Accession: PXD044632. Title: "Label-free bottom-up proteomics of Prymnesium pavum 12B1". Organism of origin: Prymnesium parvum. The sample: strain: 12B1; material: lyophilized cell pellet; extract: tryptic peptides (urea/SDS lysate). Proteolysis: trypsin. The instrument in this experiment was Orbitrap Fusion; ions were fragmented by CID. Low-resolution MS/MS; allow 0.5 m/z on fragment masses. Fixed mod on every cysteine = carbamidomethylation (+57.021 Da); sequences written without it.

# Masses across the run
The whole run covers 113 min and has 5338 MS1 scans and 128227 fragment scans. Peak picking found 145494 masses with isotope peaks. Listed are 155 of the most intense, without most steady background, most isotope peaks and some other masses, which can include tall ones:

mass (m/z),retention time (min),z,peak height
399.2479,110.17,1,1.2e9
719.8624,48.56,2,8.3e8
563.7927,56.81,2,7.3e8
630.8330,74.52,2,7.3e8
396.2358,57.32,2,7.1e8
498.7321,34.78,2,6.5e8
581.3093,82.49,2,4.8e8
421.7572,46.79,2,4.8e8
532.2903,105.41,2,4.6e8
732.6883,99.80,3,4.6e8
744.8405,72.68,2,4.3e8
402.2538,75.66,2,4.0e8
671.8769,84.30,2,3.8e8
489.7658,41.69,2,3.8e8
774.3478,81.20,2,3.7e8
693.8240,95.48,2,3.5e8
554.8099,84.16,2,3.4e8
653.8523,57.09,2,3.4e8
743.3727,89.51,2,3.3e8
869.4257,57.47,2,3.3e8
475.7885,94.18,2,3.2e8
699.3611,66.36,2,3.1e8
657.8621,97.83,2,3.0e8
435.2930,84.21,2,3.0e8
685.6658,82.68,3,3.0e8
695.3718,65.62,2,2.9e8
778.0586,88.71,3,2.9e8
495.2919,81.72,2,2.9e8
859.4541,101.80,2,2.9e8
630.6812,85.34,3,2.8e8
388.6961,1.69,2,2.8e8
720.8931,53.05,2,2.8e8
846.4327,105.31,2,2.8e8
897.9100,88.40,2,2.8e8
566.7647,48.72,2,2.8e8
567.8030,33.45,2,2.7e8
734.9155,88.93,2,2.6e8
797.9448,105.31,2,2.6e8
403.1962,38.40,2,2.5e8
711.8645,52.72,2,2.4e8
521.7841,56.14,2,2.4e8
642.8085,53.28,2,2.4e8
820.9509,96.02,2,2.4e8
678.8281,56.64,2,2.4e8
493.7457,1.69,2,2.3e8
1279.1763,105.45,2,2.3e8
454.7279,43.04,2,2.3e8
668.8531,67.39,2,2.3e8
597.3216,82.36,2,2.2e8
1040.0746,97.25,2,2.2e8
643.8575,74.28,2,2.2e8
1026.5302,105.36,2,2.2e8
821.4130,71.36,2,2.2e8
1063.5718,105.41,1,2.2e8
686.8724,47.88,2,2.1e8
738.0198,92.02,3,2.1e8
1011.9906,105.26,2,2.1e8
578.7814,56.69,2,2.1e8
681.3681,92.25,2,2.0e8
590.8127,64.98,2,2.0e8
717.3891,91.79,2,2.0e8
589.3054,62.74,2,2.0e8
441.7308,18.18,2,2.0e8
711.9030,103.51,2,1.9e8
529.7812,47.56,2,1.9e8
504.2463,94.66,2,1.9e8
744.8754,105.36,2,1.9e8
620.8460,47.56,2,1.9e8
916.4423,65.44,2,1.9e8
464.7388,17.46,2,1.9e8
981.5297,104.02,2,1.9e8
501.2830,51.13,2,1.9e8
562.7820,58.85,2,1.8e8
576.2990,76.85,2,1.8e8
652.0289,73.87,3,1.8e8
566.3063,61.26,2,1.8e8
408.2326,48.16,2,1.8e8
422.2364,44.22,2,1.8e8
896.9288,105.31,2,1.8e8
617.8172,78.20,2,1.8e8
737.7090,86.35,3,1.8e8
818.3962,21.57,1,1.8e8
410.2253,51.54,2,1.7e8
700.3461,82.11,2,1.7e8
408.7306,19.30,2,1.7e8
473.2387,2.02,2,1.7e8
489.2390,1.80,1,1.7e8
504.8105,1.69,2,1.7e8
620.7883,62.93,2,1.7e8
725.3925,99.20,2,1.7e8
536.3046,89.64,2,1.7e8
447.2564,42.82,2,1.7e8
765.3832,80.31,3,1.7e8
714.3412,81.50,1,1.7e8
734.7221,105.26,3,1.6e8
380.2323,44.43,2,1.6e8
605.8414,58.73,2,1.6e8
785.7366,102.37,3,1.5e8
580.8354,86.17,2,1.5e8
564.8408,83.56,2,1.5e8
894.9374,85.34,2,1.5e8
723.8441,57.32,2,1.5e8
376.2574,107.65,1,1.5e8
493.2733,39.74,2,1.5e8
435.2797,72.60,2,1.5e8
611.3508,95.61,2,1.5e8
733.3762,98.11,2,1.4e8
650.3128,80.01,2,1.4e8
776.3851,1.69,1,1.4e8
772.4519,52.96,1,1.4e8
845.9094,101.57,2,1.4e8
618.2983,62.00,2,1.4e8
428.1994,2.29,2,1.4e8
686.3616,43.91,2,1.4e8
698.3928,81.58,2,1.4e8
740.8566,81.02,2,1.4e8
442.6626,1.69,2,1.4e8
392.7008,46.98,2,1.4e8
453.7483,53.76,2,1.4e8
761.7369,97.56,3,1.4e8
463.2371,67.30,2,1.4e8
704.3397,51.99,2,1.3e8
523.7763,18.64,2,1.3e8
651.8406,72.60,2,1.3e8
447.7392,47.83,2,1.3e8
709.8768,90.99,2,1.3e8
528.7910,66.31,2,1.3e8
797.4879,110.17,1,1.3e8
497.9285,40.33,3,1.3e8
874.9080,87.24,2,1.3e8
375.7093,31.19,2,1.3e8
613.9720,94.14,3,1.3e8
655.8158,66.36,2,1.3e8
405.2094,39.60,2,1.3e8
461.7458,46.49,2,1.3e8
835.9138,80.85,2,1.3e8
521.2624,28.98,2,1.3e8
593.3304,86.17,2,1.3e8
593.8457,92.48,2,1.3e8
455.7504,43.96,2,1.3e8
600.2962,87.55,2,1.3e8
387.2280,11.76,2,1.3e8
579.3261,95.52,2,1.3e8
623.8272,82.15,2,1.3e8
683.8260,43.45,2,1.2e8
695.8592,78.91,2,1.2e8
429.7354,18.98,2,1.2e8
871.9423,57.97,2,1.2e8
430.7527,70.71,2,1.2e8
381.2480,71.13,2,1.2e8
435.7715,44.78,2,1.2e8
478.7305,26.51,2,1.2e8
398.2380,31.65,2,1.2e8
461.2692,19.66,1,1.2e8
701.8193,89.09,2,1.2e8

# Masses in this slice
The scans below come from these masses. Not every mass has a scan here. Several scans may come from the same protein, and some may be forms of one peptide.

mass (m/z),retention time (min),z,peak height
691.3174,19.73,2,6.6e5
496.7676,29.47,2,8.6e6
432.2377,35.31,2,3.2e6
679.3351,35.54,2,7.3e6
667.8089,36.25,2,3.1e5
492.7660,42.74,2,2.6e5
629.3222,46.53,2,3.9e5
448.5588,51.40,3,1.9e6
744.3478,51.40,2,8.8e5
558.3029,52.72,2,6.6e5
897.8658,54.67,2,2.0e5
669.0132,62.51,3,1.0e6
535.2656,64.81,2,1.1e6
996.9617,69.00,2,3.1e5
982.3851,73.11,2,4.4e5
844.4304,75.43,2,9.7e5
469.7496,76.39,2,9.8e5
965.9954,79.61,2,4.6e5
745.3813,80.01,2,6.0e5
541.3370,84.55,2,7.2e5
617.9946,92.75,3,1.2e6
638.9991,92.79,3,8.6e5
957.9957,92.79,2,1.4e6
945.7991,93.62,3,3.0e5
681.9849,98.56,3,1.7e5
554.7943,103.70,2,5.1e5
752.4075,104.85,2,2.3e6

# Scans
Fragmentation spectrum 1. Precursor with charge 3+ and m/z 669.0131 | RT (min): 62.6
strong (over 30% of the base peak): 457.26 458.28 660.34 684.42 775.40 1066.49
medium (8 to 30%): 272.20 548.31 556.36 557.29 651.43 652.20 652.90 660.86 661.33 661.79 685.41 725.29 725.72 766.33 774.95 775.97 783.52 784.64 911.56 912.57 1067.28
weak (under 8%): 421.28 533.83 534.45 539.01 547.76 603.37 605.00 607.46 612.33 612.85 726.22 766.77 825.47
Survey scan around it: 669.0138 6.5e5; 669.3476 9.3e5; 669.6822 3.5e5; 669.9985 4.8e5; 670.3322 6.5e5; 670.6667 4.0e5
Best candidate: FHVGGPQGSGAVQVQVPANR
Certainty: 90%
From: Mitochondrial import inner membrane translocase subunit Tim21 (AB1Y20_023676, A0AB34JEI2)
Ions assigned: 457.26 y4, 556.36 y5, 684.42 y6, 783.52 y7, 911.56 y8, 547.76 b12(2+), 661.79 b14(2+), 725.72 b15(2+), 775.40 b16(2+), 272.20 y2-17, 539.01 b12-18(2+), 458.28 y4+i, 912.57 y8+i

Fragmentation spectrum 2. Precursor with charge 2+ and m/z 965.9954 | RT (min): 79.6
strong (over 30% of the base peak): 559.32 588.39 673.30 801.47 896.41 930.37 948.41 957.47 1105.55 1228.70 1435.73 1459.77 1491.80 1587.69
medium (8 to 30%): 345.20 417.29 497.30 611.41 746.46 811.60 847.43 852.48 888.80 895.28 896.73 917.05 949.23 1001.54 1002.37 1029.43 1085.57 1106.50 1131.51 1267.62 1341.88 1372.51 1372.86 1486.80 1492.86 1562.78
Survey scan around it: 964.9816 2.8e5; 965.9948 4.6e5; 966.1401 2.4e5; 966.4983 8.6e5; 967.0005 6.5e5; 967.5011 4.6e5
Best candidate: GSM(+15.99)NALIAQVEPSTVVNGK
Certainty: 90%
From: H(+)-exporting diphosphatase (AB1Y20_001692, A0AB34K908)
Ions assigned: 417.29 y4, 801.47 y8, 930.37 y9, 1029.43 y10, 1228.70 y12, 1341.88 y13, 1001.54 b10, 811.60 y16-18(2+), 746.46 a8, 1486.80 a15

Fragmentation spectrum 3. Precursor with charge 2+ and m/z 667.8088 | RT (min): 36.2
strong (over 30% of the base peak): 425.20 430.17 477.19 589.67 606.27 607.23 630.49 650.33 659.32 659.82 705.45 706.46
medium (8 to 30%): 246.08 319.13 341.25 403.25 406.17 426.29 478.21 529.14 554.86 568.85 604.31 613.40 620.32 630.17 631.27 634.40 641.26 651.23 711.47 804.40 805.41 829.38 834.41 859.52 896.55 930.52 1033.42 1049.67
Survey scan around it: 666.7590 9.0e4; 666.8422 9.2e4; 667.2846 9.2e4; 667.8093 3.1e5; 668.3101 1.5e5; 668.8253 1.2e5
Best candidate: TGGADEVVEASGSR
Certainty: 90%
From: CP-type G domain-containing protein (AB1Y20_008218, A0AB34IW29)
Ions assigned: 319.13 y3, 406.17 y4, 477.19 y5, 606.27 y6, 705.45 y7, 804.40 y8, 630.17 b7

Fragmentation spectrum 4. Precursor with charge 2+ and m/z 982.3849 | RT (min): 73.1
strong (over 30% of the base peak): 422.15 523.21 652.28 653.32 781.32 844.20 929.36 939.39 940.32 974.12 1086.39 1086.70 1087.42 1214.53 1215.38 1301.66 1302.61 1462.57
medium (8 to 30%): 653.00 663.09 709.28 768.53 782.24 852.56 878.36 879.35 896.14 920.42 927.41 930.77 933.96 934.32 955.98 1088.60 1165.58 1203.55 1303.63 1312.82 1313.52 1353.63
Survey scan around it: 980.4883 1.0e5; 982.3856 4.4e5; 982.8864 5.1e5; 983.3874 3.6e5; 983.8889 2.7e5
Best candidate: VCGWCSQFGTEETCSR
Certainty: 99%
From: Uncharacterized protein (AB1Y20_014157, A0AB34IFD0)
Ions assigned: 422.15 y3, 523.21 y4, 652.28 y5, 781.32 y6, 939.39 y8, 1086.39 y9, 1214.53 y10, 1301.66 y11, 878.36 b7, 1165.58 b10-18, 782.24 y6+i

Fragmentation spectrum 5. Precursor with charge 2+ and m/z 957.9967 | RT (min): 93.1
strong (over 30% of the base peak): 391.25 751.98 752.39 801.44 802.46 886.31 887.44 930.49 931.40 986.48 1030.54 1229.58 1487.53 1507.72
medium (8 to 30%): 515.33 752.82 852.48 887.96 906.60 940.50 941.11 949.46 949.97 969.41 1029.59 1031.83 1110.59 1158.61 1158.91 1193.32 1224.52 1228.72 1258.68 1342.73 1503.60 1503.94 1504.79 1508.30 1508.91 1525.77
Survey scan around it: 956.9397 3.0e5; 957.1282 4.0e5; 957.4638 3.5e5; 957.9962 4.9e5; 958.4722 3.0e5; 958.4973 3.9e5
Relative to scan 2, the neutral mass is about 16.00 Da lighter. The peaks in common include that scan's y8, y9, y10 and y12.
Best candidate: GSMNALIAQVEPSTVVNGK
Certainty: 90%
From: H(+)-exporting diphosphatase (AB1Y20_001692, A0AB34K908)
Ions assigned: 801.44 y8, 930.49 y9, 1029.59 y10, 515.33 y10(2+), 1228.72 y12, 1525.77 y15, 886.31 b9 or y17(2+), 949.97 prec-17(2+)

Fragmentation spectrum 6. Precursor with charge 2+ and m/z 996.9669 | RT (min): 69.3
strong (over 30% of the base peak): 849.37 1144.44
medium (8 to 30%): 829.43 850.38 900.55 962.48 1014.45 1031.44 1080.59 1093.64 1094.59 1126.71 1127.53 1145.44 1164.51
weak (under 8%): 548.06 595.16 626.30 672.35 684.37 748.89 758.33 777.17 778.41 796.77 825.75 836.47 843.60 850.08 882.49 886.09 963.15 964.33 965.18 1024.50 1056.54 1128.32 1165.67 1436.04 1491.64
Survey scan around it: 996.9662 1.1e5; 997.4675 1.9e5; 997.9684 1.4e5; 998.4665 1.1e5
Best candidate: AETAEAANAAMLPGTCSSIK
Certainty: 90%
From: Cilia- and flagella-associated protein 43 (AB1Y20_023015, A0AB34JDP8)
Ions assigned: 849.37 y8, 962.48 y9, 1093.64 y10, 1164.51 y11, 1491.64 y15, 758.33 b8, 829.43 b9, 900.55 b10, 1031.44 b11, 1144.44 b12, 626.30 b7-18, 882.49 b10-18, 1014.45 b11-17, 1127.53 b12-17, 1094.59 y10+i, 1145.44 b12+i, 1165.67 y11+i

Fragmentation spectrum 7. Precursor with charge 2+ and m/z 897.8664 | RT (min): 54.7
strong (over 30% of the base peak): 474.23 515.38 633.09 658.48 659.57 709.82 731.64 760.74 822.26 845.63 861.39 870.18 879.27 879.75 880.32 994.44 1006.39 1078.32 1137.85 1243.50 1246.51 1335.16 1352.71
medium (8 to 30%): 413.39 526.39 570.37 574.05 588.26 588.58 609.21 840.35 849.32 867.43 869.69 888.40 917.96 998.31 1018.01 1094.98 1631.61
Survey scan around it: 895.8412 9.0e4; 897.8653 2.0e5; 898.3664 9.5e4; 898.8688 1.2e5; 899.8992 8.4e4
Best candidate: WGAQCNQCDCPALSK
Certainty: 90%
From: Uncharacterized protein (AB1Y20_002607, A0AB34JBV8)
Ions assigned: 515.38 y5, 1078.32 y9, 1352.71 y11, 845.63 b7, 1631.61 b14-17

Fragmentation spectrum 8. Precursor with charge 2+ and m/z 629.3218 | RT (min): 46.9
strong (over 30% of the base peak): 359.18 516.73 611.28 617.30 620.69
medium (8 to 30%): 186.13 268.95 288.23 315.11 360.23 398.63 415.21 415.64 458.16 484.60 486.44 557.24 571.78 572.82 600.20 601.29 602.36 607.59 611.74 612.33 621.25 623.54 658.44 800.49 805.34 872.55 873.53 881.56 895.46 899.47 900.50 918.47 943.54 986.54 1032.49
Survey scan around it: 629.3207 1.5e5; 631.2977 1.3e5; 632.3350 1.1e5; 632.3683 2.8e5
Best candidate: NAEADVTVVSPR
Certainty: 99%
From: WW domain-containing protein (AB1Y20_001189, A0AB34KAD1)
Ions assigned: 359.18 y3, 458.16 y4, 557.24 y5, 658.44 y6, 872.55 y8, 943.54 y9, 186.13 b2, 315.11 b3, 600.20 b6, 800.49 b8, 899.47 b9, 986.54 b10, 620.69 prec-18(2+), 360.23 y3+i, 900.50 b9+i

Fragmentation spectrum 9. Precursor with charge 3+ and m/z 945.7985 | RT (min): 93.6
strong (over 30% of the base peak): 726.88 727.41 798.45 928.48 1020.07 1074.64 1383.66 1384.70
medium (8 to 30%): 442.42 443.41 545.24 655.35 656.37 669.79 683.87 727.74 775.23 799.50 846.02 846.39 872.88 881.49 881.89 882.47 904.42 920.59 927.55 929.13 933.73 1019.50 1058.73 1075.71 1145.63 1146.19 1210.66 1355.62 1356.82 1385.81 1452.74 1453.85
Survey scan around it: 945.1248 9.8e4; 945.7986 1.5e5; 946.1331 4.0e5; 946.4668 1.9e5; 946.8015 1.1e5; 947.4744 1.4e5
Best candidate: GLM(+15.99)LQSHEEDNLPPLAFEPGVAGAAQK
Certainty: 90%
From: Mitochondrial import inner membrane translocase subunit Tim21 (AB1Y20_023676, A0AB34JEI2)
Ions assigned: 545.24 y6, 798.45 y9, 927.55 y10, 1074.64 y11, 1145.63 y12, 1452.74 y15, 726.88 y15(2+), 1383.66 b12, 846.39 b15(2+), 881.49 b16(2+), 1019.50 b18(2+), 1146.19 b21(2+), 1355.62 a12 or y14, 799.50 y9+i, 1075.71 y11+i, 1384.70 b12+i, 1453.85 y15+i

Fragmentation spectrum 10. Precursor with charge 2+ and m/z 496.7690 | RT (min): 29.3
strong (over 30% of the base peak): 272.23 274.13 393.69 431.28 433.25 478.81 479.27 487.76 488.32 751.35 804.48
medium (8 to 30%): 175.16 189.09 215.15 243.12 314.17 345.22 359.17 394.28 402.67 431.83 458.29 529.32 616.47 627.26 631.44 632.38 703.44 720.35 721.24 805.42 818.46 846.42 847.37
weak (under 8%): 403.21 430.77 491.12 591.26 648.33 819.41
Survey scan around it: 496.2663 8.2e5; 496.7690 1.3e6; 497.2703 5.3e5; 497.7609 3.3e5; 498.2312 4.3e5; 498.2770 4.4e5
Best candidate: TSTSSALAVR
Certainty: 99%
From: ArsA/GET3 Anion-transporting ATPase-like domain-containing protein (AB1Y20_023638, A0AB34JGU9)
Ions assigned: 175.16 y1, 274.13 y2, 345.22 y3, 458.29 y4, 529.32 y5, 616.47 y6, 703.44 y7, 804.48 y8, 402.67 y8(2+), 189.09 b2, 648.33 b7, 818.46 b9, 359.17 b4-18, 487.76 prec-18(2+)

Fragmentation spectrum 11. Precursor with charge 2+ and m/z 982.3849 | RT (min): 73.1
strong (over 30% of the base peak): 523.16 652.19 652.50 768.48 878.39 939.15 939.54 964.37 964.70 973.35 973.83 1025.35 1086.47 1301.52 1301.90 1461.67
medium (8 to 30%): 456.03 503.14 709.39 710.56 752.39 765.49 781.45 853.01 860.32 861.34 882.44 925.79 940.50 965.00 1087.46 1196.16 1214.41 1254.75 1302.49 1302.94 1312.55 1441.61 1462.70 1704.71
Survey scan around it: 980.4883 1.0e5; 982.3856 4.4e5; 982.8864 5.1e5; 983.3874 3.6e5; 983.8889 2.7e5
Same precursor as scan 4 and at about the same time. Shared peaks include scan 4's b7, y4, y5, y6, y8, y9, y10 and y11.
Best candidate: VCGWCSQFGTEETCSR
Certainty: 99%
From: Uncharacterized protein (AB1Y20_014157, A0AB34IFD0)
Ions assigned: 523.16 y4, 652.19 y5, 781.45 y6, 882.44 y7, 939.15 y8, 1086.47 y9, 1214.41 y10, 1301.52 y11, 1461.67 y12, 1704.71 y14, 853.01 y14(2+), 503.14 b4, 878.39 b7, 1025.35 b8, 1312.55 b11, 1441.61 b12, 860.32 b7-18, 973.35 prec-18(2+), 1087.46 y9+i, 1462.70 y12+i

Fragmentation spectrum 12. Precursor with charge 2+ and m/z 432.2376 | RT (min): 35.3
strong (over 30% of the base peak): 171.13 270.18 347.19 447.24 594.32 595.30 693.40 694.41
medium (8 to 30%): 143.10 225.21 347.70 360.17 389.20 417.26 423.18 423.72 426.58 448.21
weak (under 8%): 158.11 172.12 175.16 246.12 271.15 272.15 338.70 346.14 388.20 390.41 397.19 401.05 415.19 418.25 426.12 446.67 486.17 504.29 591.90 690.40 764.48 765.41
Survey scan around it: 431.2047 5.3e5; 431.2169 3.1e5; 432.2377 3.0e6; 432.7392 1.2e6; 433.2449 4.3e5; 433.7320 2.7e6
Best candidate: VAVFSNAR
Certainty: 99%
From: H(+)-exporting diphosphatase (AB1Y20_001692, A0AB34K908)
Ions assigned: 175.16 y1, 246.12 y2, 360.17 y3, 447.24 y4, 594.32 y5, 693.40 y6, 347.19 y6(2+), 764.48 y7, 171.13 b2, 270.18 b3, 417.26 b4, 504.29 b5, 158.11 y1-17, 143.10 a2, 389.20 a4, 423.18 prec-18(2+), 448.21 y4+i, 595.30 y5+i, 694.41 y6+i, 765.41 y7+i

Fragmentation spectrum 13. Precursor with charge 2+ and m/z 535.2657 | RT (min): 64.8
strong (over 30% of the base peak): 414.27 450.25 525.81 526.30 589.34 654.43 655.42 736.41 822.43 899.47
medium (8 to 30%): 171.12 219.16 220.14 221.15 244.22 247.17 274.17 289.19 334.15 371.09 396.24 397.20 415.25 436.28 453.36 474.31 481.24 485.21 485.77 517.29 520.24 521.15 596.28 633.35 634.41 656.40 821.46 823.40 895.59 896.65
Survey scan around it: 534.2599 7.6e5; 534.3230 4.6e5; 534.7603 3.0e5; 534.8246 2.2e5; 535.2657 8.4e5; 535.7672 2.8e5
Best candidate: VAYFDAEVR
Certainty: 99%
From: ArsA/GET3 Anion-transporting ATPase-like domain-containing protein (AB1Y20_023638, A0AB34JGU9)
Ions assigned: 274.17 y2, 474.31 y4, 589.34 y5, 736.41 y6, 899.47 y7, 450.25 y7(2+), 485.77 y8(2+), 171.12 b2, 334.15 b3, 481.24 b4, 596.28 b5, 895.59 b8, 525.81 prec-18(2+)

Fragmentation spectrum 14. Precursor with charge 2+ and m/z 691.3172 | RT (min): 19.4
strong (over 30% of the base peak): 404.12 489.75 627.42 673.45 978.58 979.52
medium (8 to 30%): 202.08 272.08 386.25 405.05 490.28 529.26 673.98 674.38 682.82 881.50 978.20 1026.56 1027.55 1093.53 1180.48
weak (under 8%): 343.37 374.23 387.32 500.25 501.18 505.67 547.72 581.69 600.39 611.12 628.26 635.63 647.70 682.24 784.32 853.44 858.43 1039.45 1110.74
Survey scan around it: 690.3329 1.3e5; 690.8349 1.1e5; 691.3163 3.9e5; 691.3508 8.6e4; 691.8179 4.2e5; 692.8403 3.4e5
Best candidate: NSSDPPPASGEAPR
Certainty: 99%
From: Mitochondrial import inner membrane translocase subunit Tim21 (AB1Y20_023676, A0AB34JEI2)
Ions assigned: 343.37 y3, 529.26 y5, 784.32 y8, 881.50 y9, 978.58 y10, 489.75 y10(2+), 1093.53 y11, 1180.48 y12, 202.08 b2, 404.12 b4, 501.18 b5, 853.44 b9, 1039.45 b11, 386.25 b4-18, 272.08 y2 or b3-17, 682.24 prec-18(2+), 387.32 b4-18+i, 405.05 b4+i, 979.52 y10+i

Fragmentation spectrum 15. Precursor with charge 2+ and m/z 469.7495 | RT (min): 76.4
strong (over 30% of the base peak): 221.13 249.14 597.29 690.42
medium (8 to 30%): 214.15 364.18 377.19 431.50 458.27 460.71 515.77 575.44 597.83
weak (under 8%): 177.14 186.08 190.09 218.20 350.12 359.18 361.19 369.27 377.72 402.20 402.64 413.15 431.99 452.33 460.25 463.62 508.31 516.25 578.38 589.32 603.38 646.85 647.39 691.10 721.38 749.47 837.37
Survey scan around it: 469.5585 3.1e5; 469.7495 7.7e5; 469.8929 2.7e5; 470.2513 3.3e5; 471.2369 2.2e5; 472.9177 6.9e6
Best candidate: TFDPIFAK
Certainty: 98%
From: Cilia- and flagella-associated protein 43 (AB1Y20_023015, A0AB34JDP8)
Ions assigned: 218.20 y2, 575.44 y5, 690.42 y6, 249.14 b2, 364.18 b3, 721.38 b6, 221.13 a2, 460.71 prec-18(2+)

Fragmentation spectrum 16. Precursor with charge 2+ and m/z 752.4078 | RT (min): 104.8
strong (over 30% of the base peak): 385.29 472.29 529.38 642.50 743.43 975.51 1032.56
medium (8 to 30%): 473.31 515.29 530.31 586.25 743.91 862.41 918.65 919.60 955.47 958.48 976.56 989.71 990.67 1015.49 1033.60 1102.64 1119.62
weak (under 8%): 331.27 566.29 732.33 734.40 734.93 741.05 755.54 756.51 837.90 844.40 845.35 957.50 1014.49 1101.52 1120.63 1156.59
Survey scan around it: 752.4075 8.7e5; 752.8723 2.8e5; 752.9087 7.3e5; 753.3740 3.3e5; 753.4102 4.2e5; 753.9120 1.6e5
Best candidate: TNADIAYLLGSPLR
Certainty: 99%
From: Mitochondrial import inner membrane translocase subunit Tim21 (AB1Y20_023676, A0AB34JEI2)
Ions assigned: 385.29 y3, 472.29 y4, 529.38 y5, 642.50 y6, 755.54 y7, 918.65 y8, 989.71 y9, 1102.64 y10, 515.29 b5, 586.25 b6, 862.41 b8, 975.51 b9, 1032.56 b10, 1119.62 b11, 732.33 b7-17, 844.40 b8-18, 957.50 b9-18, 958.48 b9-17, 1014.49 b10-18, 1015.49 b10-17, 1101.52 b11-18, 743.43 prec-18(2+), 473.31 y4+i, 530.31 y5+i, 919.60 y8+i, 976.56 b9+i, 990.67 y9+i, 1033.60 b10+i, 1120.63 b11+i

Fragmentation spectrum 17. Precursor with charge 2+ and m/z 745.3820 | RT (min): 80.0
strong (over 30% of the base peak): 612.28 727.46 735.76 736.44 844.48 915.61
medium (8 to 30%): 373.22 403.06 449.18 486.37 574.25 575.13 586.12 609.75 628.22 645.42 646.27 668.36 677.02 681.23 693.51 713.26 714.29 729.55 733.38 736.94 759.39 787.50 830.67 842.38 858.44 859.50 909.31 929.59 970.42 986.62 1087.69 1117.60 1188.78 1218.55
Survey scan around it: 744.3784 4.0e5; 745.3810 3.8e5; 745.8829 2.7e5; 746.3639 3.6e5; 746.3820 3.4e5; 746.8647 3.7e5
Best candidate: WDTTAAGSDVIVVR
Certainty: 99%
From: Mitochondrial import inner membrane translocase subunit Tim21 (AB1Y20_023676, A0AB34JEI2)
Ions assigned: 373.22 y3, 486.37 y4, 787.50 y7, 844.48 y8, 915.61 y9, 986.62 y10, 1087.69 y11, 1188.78 y12, 403.06 b3, 575.13 b5, 646.27 b6, 1117.60 b11, 628.22 b6-18, 736.44 prec-18(2+)

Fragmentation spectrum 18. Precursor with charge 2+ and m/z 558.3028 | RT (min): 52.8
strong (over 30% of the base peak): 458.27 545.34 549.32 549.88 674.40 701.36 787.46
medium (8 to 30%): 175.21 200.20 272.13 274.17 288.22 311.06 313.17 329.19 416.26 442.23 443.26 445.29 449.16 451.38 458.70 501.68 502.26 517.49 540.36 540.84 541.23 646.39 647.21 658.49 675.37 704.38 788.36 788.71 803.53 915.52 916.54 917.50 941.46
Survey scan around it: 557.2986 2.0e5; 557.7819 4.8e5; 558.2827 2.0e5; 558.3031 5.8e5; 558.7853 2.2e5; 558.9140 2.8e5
Best candidate: ISQLEEQLR
Certainty: 99%
From: NadR/Ttd14 AAA domain-containing protein (AB1Y20_004641, A0AB34IZD2)
Ions assigned: 175.21 y1, 288.22 y2, 416.26 y3, 545.34 y4, 674.40 y5, 787.46 y6, 915.52 y7, 458.27 y7(2+), 329.19 b3, 442.23 b4, 941.46 b8, 549.32 prec-18(2+), 675.37 y5+i, 788.36 y6+i

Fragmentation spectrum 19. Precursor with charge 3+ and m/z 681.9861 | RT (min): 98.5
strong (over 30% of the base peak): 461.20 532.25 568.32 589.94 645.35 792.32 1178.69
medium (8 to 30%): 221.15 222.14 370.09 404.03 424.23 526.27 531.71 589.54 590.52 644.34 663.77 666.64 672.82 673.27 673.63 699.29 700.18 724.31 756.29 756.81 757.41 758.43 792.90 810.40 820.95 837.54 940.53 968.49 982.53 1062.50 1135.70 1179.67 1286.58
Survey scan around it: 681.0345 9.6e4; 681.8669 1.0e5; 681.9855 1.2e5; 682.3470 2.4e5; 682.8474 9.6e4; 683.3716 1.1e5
Best candidate: AYGGEHAALWDDLLAGGGDR
Certainty: 90%
From: ArsA/GET3 Anion-transporting ATPase-like domain-containing protein (AB1Y20_023638, A0AB34JGU9)
Ions assigned: 461.20 y5, 532.25 y6, 645.35 y7, 758.43 y8, 757.41 b8, 1286.58 b12, 700.18 b13(2+), 756.81 b14(2+), 792.32 b15(2+), 820.95 b16(2+)

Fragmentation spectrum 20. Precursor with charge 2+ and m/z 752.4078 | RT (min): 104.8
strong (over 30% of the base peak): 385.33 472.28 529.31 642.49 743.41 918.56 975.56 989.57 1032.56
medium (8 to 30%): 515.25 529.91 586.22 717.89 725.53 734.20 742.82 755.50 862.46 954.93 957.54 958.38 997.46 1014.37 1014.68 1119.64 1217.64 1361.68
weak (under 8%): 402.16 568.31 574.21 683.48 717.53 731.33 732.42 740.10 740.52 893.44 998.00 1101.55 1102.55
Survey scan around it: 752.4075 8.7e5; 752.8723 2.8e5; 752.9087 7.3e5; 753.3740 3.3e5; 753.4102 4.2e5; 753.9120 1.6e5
Same precursor as scan 16 and at about the same time. Recurring here: scan 16's b11, y3, y4, y5, y6, y7, y8 and y9.
Best candidate: TNADIAYLLGSPLR
Certainty: 99%
From: Mitochondrial import inner membrane translocase subunit Tim21 (AB1Y20_023676, A0AB34JEI2)
Ions assigned: 385.33 y3, 472.28 y4, 529.31 y5, 642.49 y6, 755.50 y7, 918.56 y8, 989.57 y9, 1217.64 y11, 402.16 b4, 515.25 b5, 586.22 b6, 862.46 b8, 975.56 b9, 1032.56 b10, 1119.64 b11, 568.31 b6-18, 731.33 b7-18, 957.54 b9-18, 1014.68 b10-18, 1101.55 b11-18, 1102.55 b11-17, 743.41 prec-18(2+)

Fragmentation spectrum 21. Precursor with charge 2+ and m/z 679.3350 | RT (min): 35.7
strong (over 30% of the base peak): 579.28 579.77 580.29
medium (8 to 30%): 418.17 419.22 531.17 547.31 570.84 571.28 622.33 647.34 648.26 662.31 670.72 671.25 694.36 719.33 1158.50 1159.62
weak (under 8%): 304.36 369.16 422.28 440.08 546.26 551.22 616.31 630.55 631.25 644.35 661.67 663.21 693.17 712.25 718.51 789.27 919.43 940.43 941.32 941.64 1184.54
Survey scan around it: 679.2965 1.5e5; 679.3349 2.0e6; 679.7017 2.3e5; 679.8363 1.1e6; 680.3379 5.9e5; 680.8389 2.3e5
Best candidate: SIPAAEAATQNER
Certainty: 99%
From: H(+)-exporting diphosphatase (AB1Y20_001692, A0AB34K908)
Ions assigned: 418.17 y3, 546.26 y4, 647.34 y5, 789.27 y7, 531.17 y10(2+), 579.77 y11(2+), 369.16 b4, 940.43 b10, 422.28 b5-18, 551.22 b6-18, 622.33 b7-18, 694.36 b8-17

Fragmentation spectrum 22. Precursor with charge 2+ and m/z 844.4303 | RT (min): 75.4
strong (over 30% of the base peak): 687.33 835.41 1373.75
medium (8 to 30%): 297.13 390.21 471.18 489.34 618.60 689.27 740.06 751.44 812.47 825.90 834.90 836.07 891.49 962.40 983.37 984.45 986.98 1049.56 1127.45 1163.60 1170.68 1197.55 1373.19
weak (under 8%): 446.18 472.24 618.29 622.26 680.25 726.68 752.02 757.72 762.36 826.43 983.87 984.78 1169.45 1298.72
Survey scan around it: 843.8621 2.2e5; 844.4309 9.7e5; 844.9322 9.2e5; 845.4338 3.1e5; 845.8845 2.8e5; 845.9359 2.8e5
Best candidate: VSQPLNSASWEVTAAK
Certainty: 99%
From: Cilia- and flagella-associated protein 43 (AB1Y20_023015, A0AB34JDP8)
Ions assigned: 390.21 y4, 489.34 y5, 618.29 y6, 891.49 y8, 446.18 y8(2+), 962.40 y9, 1049.56 y10, 1163.60 y11, 1373.75 y13, 687.33 y13(2+), 751.44 y14(2+), 1298.72 b12, 297.13 b3-18, 622.26 b6-17, 835.41 prec-18(2+)

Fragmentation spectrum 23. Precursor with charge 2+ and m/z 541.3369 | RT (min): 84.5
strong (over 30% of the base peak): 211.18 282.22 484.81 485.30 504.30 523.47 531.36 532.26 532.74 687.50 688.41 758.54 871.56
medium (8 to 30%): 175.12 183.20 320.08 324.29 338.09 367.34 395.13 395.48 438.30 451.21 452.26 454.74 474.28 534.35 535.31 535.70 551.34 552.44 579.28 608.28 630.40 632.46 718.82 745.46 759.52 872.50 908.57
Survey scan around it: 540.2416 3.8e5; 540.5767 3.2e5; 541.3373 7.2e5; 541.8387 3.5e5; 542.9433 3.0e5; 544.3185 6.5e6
Best candidate: LPLAGVGSLVR
Certainty: 99%
From: Uncharacterized protein (AB1Y20_014157, A0AB34IFD0)
Ions assigned: 175.12 y1, 474.28 y4, 531.36 y5, 630.40 y6, 687.50 y7, 758.54 y8, 871.56 y9, 484.81 y10(2+), 211.18 b2, 324.29 b3, 551.34 b6, 608.28 b7, 183.20 a2, 367.34 a4, 532.74 prec-18(2+), 552.44 b6+i, 688.41 y7+i, 759.52 y8+i, 872.50 y9+i

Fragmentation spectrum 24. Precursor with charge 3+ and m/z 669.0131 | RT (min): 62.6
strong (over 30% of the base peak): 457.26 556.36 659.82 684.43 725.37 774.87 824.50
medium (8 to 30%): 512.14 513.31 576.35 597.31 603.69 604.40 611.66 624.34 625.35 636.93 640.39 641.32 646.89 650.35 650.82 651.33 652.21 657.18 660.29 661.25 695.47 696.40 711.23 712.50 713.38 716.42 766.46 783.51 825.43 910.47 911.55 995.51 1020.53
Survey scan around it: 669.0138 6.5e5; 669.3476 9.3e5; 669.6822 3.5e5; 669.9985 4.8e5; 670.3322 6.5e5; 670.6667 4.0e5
Same precursor as scan 1 and at about the same time. The peaks in common include scan 1's b15(2+), y4, y5, y6, y7 and y8.
Best candidate: FHVGGPQGSGAVQVQVPANR
Certainty: 90%
From: Mitochondrial import inner membrane translocase subunit Tim21 (AB1Y20_023676, A0AB34JEI2)
Ions assigned: 457.26 y4, 556.36 y5, 684.43 y6, 783.51 y7, 911.55 y8, 995.51 b11, 725.37 b15(2+), 774.87 b16(2+), 716.42 b15-18(2+)

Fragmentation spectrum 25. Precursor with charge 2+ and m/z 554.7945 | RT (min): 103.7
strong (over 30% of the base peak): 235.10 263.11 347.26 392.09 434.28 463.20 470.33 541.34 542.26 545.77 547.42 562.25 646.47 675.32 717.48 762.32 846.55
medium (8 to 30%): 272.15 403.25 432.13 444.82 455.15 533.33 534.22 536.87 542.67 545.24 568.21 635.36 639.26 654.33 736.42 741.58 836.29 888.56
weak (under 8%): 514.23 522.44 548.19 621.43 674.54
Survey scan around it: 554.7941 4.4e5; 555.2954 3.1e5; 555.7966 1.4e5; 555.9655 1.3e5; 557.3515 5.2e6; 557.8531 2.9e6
Best candidate: DFEAVISSLK
Certainty: 99%
From: NadR/Ttd14 AAA domain-containing protein (AB1Y20_004641, A0AB34IZD2)
Ions assigned: 347.26 y3, 434.28 y4, 547.42 y5, 646.47 y6, 717.48 y7, 846.55 y8, 263.11 b2, 392.09 b3, 463.20 b4, 562.25 b5, 675.32 b6, 762.32 b7, 235.10 a2, 545.77 prec-18(2+)

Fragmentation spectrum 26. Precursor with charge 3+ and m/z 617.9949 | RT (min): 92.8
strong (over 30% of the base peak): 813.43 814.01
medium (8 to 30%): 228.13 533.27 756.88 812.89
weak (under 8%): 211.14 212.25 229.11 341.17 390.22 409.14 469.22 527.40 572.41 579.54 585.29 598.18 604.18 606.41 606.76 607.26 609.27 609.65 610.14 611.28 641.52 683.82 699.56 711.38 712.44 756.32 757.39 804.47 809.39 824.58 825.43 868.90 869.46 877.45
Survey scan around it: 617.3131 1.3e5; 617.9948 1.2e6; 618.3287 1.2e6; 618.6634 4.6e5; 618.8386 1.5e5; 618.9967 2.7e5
Best candidate: VQLDDTEQVILAHVSGK
Certainty: 99%
From: Translation initiation factor IF-1, chloroplastic (AB1Y20_009995, A0AB34K626)
Ions assigned: 390.22 y4, 527.40 y5, 711.38 y7, 824.58 y8, 641.52 y12(2+), 756.88 y14(2+), 812.89 y15(2+), 228.13 b2, 341.17 b3, 211.14 b2-17, 825.43 y8+i

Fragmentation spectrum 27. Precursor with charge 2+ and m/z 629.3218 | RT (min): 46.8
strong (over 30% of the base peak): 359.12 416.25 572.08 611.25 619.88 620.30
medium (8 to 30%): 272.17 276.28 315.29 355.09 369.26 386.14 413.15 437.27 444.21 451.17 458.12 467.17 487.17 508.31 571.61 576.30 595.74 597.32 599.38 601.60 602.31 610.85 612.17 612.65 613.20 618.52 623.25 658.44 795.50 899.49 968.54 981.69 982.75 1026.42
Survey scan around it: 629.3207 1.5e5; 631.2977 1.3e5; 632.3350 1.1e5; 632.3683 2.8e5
The same precursor as scan 8 and at about the same time. Shared peaks include scan 8's b3, b9, y3 and y6.
Best candidate: NAEADVTVVSPR
Certainty: 99%
From: WW domain-containing protein (AB1Y20_001189, A0AB34KAD1)
Ions assigned: 272.17 y2, 359.12 y3, 658.44 y6, 315.29 b3, 386.14 b4, 899.49 b9, 369.26 b4-17, 968.54 b10-18, 619.88 prec-18(2+)

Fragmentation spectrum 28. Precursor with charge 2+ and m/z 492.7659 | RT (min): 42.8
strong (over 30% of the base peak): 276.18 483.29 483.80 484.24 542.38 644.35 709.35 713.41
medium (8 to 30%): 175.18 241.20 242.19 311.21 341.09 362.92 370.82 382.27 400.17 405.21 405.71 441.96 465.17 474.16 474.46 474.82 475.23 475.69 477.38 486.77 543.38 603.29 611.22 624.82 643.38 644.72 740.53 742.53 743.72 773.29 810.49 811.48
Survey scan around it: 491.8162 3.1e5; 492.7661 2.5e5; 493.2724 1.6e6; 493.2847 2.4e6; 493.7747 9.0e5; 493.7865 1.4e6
Best candidate: MIHVLDTR
Certainty: 95%
From: Mitochondrial import inner membrane translocase subunit Tim21 (AB1Y20_023676, A0AB34JEI2)
Ions assigned: 175.18 y1, 276.18 y2, 603.29 y5, 740.53 y6, 370.82 y6(2+), 382.27 b3, 709.35 b6, 810.49 b7, 483.29 prec-18(2+)

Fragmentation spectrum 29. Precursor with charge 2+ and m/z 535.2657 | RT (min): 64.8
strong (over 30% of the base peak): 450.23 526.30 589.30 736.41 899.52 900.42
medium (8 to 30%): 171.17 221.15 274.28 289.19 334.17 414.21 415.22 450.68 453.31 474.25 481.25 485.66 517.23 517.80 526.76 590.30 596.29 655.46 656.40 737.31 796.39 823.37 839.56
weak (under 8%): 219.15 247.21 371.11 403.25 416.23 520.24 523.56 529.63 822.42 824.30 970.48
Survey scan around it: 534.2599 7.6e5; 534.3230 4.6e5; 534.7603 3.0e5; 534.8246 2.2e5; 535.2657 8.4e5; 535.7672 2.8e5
The same precursor as scan 13 and at about the same time. Recurring here: scan 13's b5, y2, y4, y5, y6, y7, y7(2+) and y8(2+).
Best candidate: VAYFDAEVR
Certainty: 99%
From: ArsA/GET3 Anion-transporting ATPase-like domain-containing protein (AB1Y20_023638, A0AB34JGU9)
Ions assigned: 274.28 y2, 403.25 y3, 474.25 y4, 589.30 y5, 736.41 y6, 899.52 y7, 450.23 y7(2+), 970.48 y8, 485.66 y8(2+), 171.17 b2, 334.17 b3, 481.25 b4, 596.29 b5, 796.39 b7, 453.31 a4, 526.30 prec-18(2+), 590.30 y5+i, 737.31 y6+i, 900.42 y7+i

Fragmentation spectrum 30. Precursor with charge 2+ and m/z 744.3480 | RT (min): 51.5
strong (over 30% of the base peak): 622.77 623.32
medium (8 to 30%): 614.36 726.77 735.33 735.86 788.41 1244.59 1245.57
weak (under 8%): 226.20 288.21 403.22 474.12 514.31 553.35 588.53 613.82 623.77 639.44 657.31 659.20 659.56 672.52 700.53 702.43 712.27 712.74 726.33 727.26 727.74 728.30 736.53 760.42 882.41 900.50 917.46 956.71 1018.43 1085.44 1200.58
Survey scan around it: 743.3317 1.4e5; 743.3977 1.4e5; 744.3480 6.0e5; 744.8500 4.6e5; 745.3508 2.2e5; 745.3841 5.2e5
Best candidate: GSVPTEEEANADLR
Certainty: 99%
From: Uncharacterized protein (AB1Y20_014157, A0AB34IFD0)
Ions assigned: 288.21 y2, 403.22 y3, 474.12 y4, 588.53 y5, 659.56 y6, 788.41 y7, 917.46 y8, 1244.59 y11, 622.77 y11(2+), 700.53 b7, 1085.44 b11, 1200.58 b12, 226.20 b3-18, 553.35 b6-18, 882.41 b9-18, 735.33 prec-18(2+), 1245.57 y11+i

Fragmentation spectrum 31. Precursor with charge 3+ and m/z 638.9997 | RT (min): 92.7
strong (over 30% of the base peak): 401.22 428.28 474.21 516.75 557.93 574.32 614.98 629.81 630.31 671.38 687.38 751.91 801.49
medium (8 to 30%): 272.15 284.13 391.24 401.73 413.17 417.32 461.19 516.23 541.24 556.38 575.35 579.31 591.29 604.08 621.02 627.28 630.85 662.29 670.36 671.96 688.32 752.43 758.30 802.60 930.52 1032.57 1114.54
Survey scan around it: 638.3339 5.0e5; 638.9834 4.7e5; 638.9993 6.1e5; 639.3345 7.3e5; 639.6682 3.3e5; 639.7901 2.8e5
Relative to scan 2, the neutral mass is about 16.00 Da lighter. Recurring here: that scan's y4, y8 and y9.
Best candidate: GSMNALIAQVEPSTVVNGK
Certainty: 90%
From: H(+)-exporting diphosphatase (AB1Y20_001692, A0AB34K908)
Ions assigned: 417.32 y4, 516.23 y5, 801.49 y8, 401.22 y8(2+), 930.52 y9, 579.31 y11(2+), 614.98 y12(2+), 671.38 y13(2+), 461.19 b5, 574.32 b6, 687.38 b7, 758.30 b8, 1114.54 b11, 557.93 b11(2+), 556.38 b6-18, 670.36 b7-17, 575.35 b6+i, 688.32 b7+i, 802.60 y8+i

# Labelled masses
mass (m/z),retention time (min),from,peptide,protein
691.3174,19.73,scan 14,NSSDPPPASGEAPR,Mitochondrial import inner membrane translocase subunit Tim21 (A0AB34JEI2)
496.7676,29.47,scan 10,TSTSSALAVR,ArsA/GET3 Anion-transporting ATPase-like domain-containing protein (A0AB34JGU9)
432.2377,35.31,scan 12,VAVFSNAR,H(+)-exporting diphosphatase (A0AB34K908)
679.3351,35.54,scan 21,SIPAAEAATQNER,H(+)-exporting diphosphatase (A0AB34K908)
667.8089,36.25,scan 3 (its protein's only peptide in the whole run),TGGADEVVEASGSR,CP-type G domain-containing protein (A0AB34IW29) (rests on one peptide)
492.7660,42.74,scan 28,MIHVLDTR,Mitochondrial import inner membrane translocase subunit Tim21 (A0AB34JEI2)
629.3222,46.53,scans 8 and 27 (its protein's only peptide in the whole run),NAEADVTVVSPR,WW domain-containing protein (A0AB34KAD1) (rests on one peptide)
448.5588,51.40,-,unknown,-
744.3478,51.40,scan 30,GSVPTEEEANADLR,Uncharacterized protein (A0AB34IFD0)
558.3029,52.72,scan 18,ISQLEEQLR,NadR/Ttd14 AAA domain-containing protein (A0AB34IZD2)
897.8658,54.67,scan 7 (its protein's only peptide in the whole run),WGAQCNQCDCPALSK,Uncharacterized protein (A0AB34JBV8) (rests on one peptide)
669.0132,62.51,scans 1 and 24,FHVGGPQGSGAVQVQVPANR,Mitochondrial import inner membrane translocase subunit Tim21 (A0AB34JEI2)
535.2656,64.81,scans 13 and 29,VAYFDAEVR,ArsA/GET3 Anion-transporting ATPase-like domain-containing protein (A0AB34JGU9)
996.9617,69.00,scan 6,AETAEAANAAMLPGTCSSIK,Cilia- and flagella-associated protein 43 (A0AB34JDP8)
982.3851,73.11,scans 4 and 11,VCGWCSQFGTEETCSR,Uncharacterized protein (A0AB34IFD0)
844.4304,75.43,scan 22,VSQPLNSASWEVTAAK,Cilia- and flagella-associated protein 43 (A0AB34JDP8)
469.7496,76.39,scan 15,TFDPIFAK,Cilia- and flagella-associated protein 43 (A0AB34JDP8)
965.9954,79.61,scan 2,GSM(+15.99)NALIAQVEPSTVVNGK,H(+)-exporting diphosphatase (A0AB34K908)
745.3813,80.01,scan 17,WDTTAAGSDVIVVR,Mitochondrial import inner membrane translocase subunit Tim21 (A0AB34JEI2)
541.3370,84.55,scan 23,LPLAGVGSLVR,Uncharacterized protein (A0AB34IFD0)
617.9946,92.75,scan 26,VQLDDTEQVILAHVSGK,"Translation initiation factor IF-1, chloroplastic (A0AB34K626)"
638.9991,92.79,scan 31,GSMNALIAQVEPSTVVNGK,H(+)-exporting diphosphatase (A0AB34K908)
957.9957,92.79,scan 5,GSMNALIAQVEPSTVVNGK,H(+)-exporting diphosphatase (A0AB34K908)
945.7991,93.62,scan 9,GLM(+15.99)LQSHEEDNLPPLAFEPGVAGAAQK,Mitochondrial import inner membrane translocase subunit Tim21 (A0AB34JEI2)
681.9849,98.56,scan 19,AYGGEHAALWDDLLAGGGDR,ArsA/GET3 Anion-transporting ATPase-like domain-containing protein (A0AB34JGU9)
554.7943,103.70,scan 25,DFEAVISSLK,NadR/Ttd14 AAA domain-containing protein (A0AB34IZD2)
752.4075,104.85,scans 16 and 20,TNADIAYLLGSPLR,Mitochondrial import inner membrane translocase subunit Tim21 (A0AB34JEI2)

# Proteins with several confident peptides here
- Scans 1, 9, 14, 16, 17, 20, 24 and 28: 6 peptides of Mitochondrial import inner membrane translocase subunit Tim21 (AB1Y20_023676, A0AB34JEI2). These scans cover residues 37-50, 73-99, 144-157, 176-209 and 227-234 of its 252 residues.
- Scans 2, 5, 12, 21 and 31: 3 peptides of H(+)-exporting diphosphatase (AB1Y20_001692, A0AB34K908). These scans cover residues 65-77, 155-162 and 721-739 of its 889 residues.
- Scans 4, 11, 23 and 30: 3 peptides of Uncharacterized protein (AB1Y20_014157, A0AB34IFD0). These scans cover residues 67-82, 142-152 and 385-398 of its 662 residues.
- Scans 6, 15 and 22: 3 peptides of Cilia- and flagella-associated protein 43 (AB1Y20_023015, A0AB34JDP8). These scans cover residues 298-313, 510-529 and 653-660 of its 954 residues.
- Scans 10, 13, 19 and 29: 3 peptides of ArsA/GET3 Anion-transporting ATPase-like domain-containing protein (AB1Y20_023638, A0AB34JGU9). These scans cover residues 73-82, 394-413 and 719-727 of its 747 residues.
- Scans 18 and 25: 2 peptides of NadR/Ttd14 AAA domain-containing protein (AB1Y20_004641, A0AB34IZD2). These scans cover residues 41-49 and 54-63 of its 501 residues.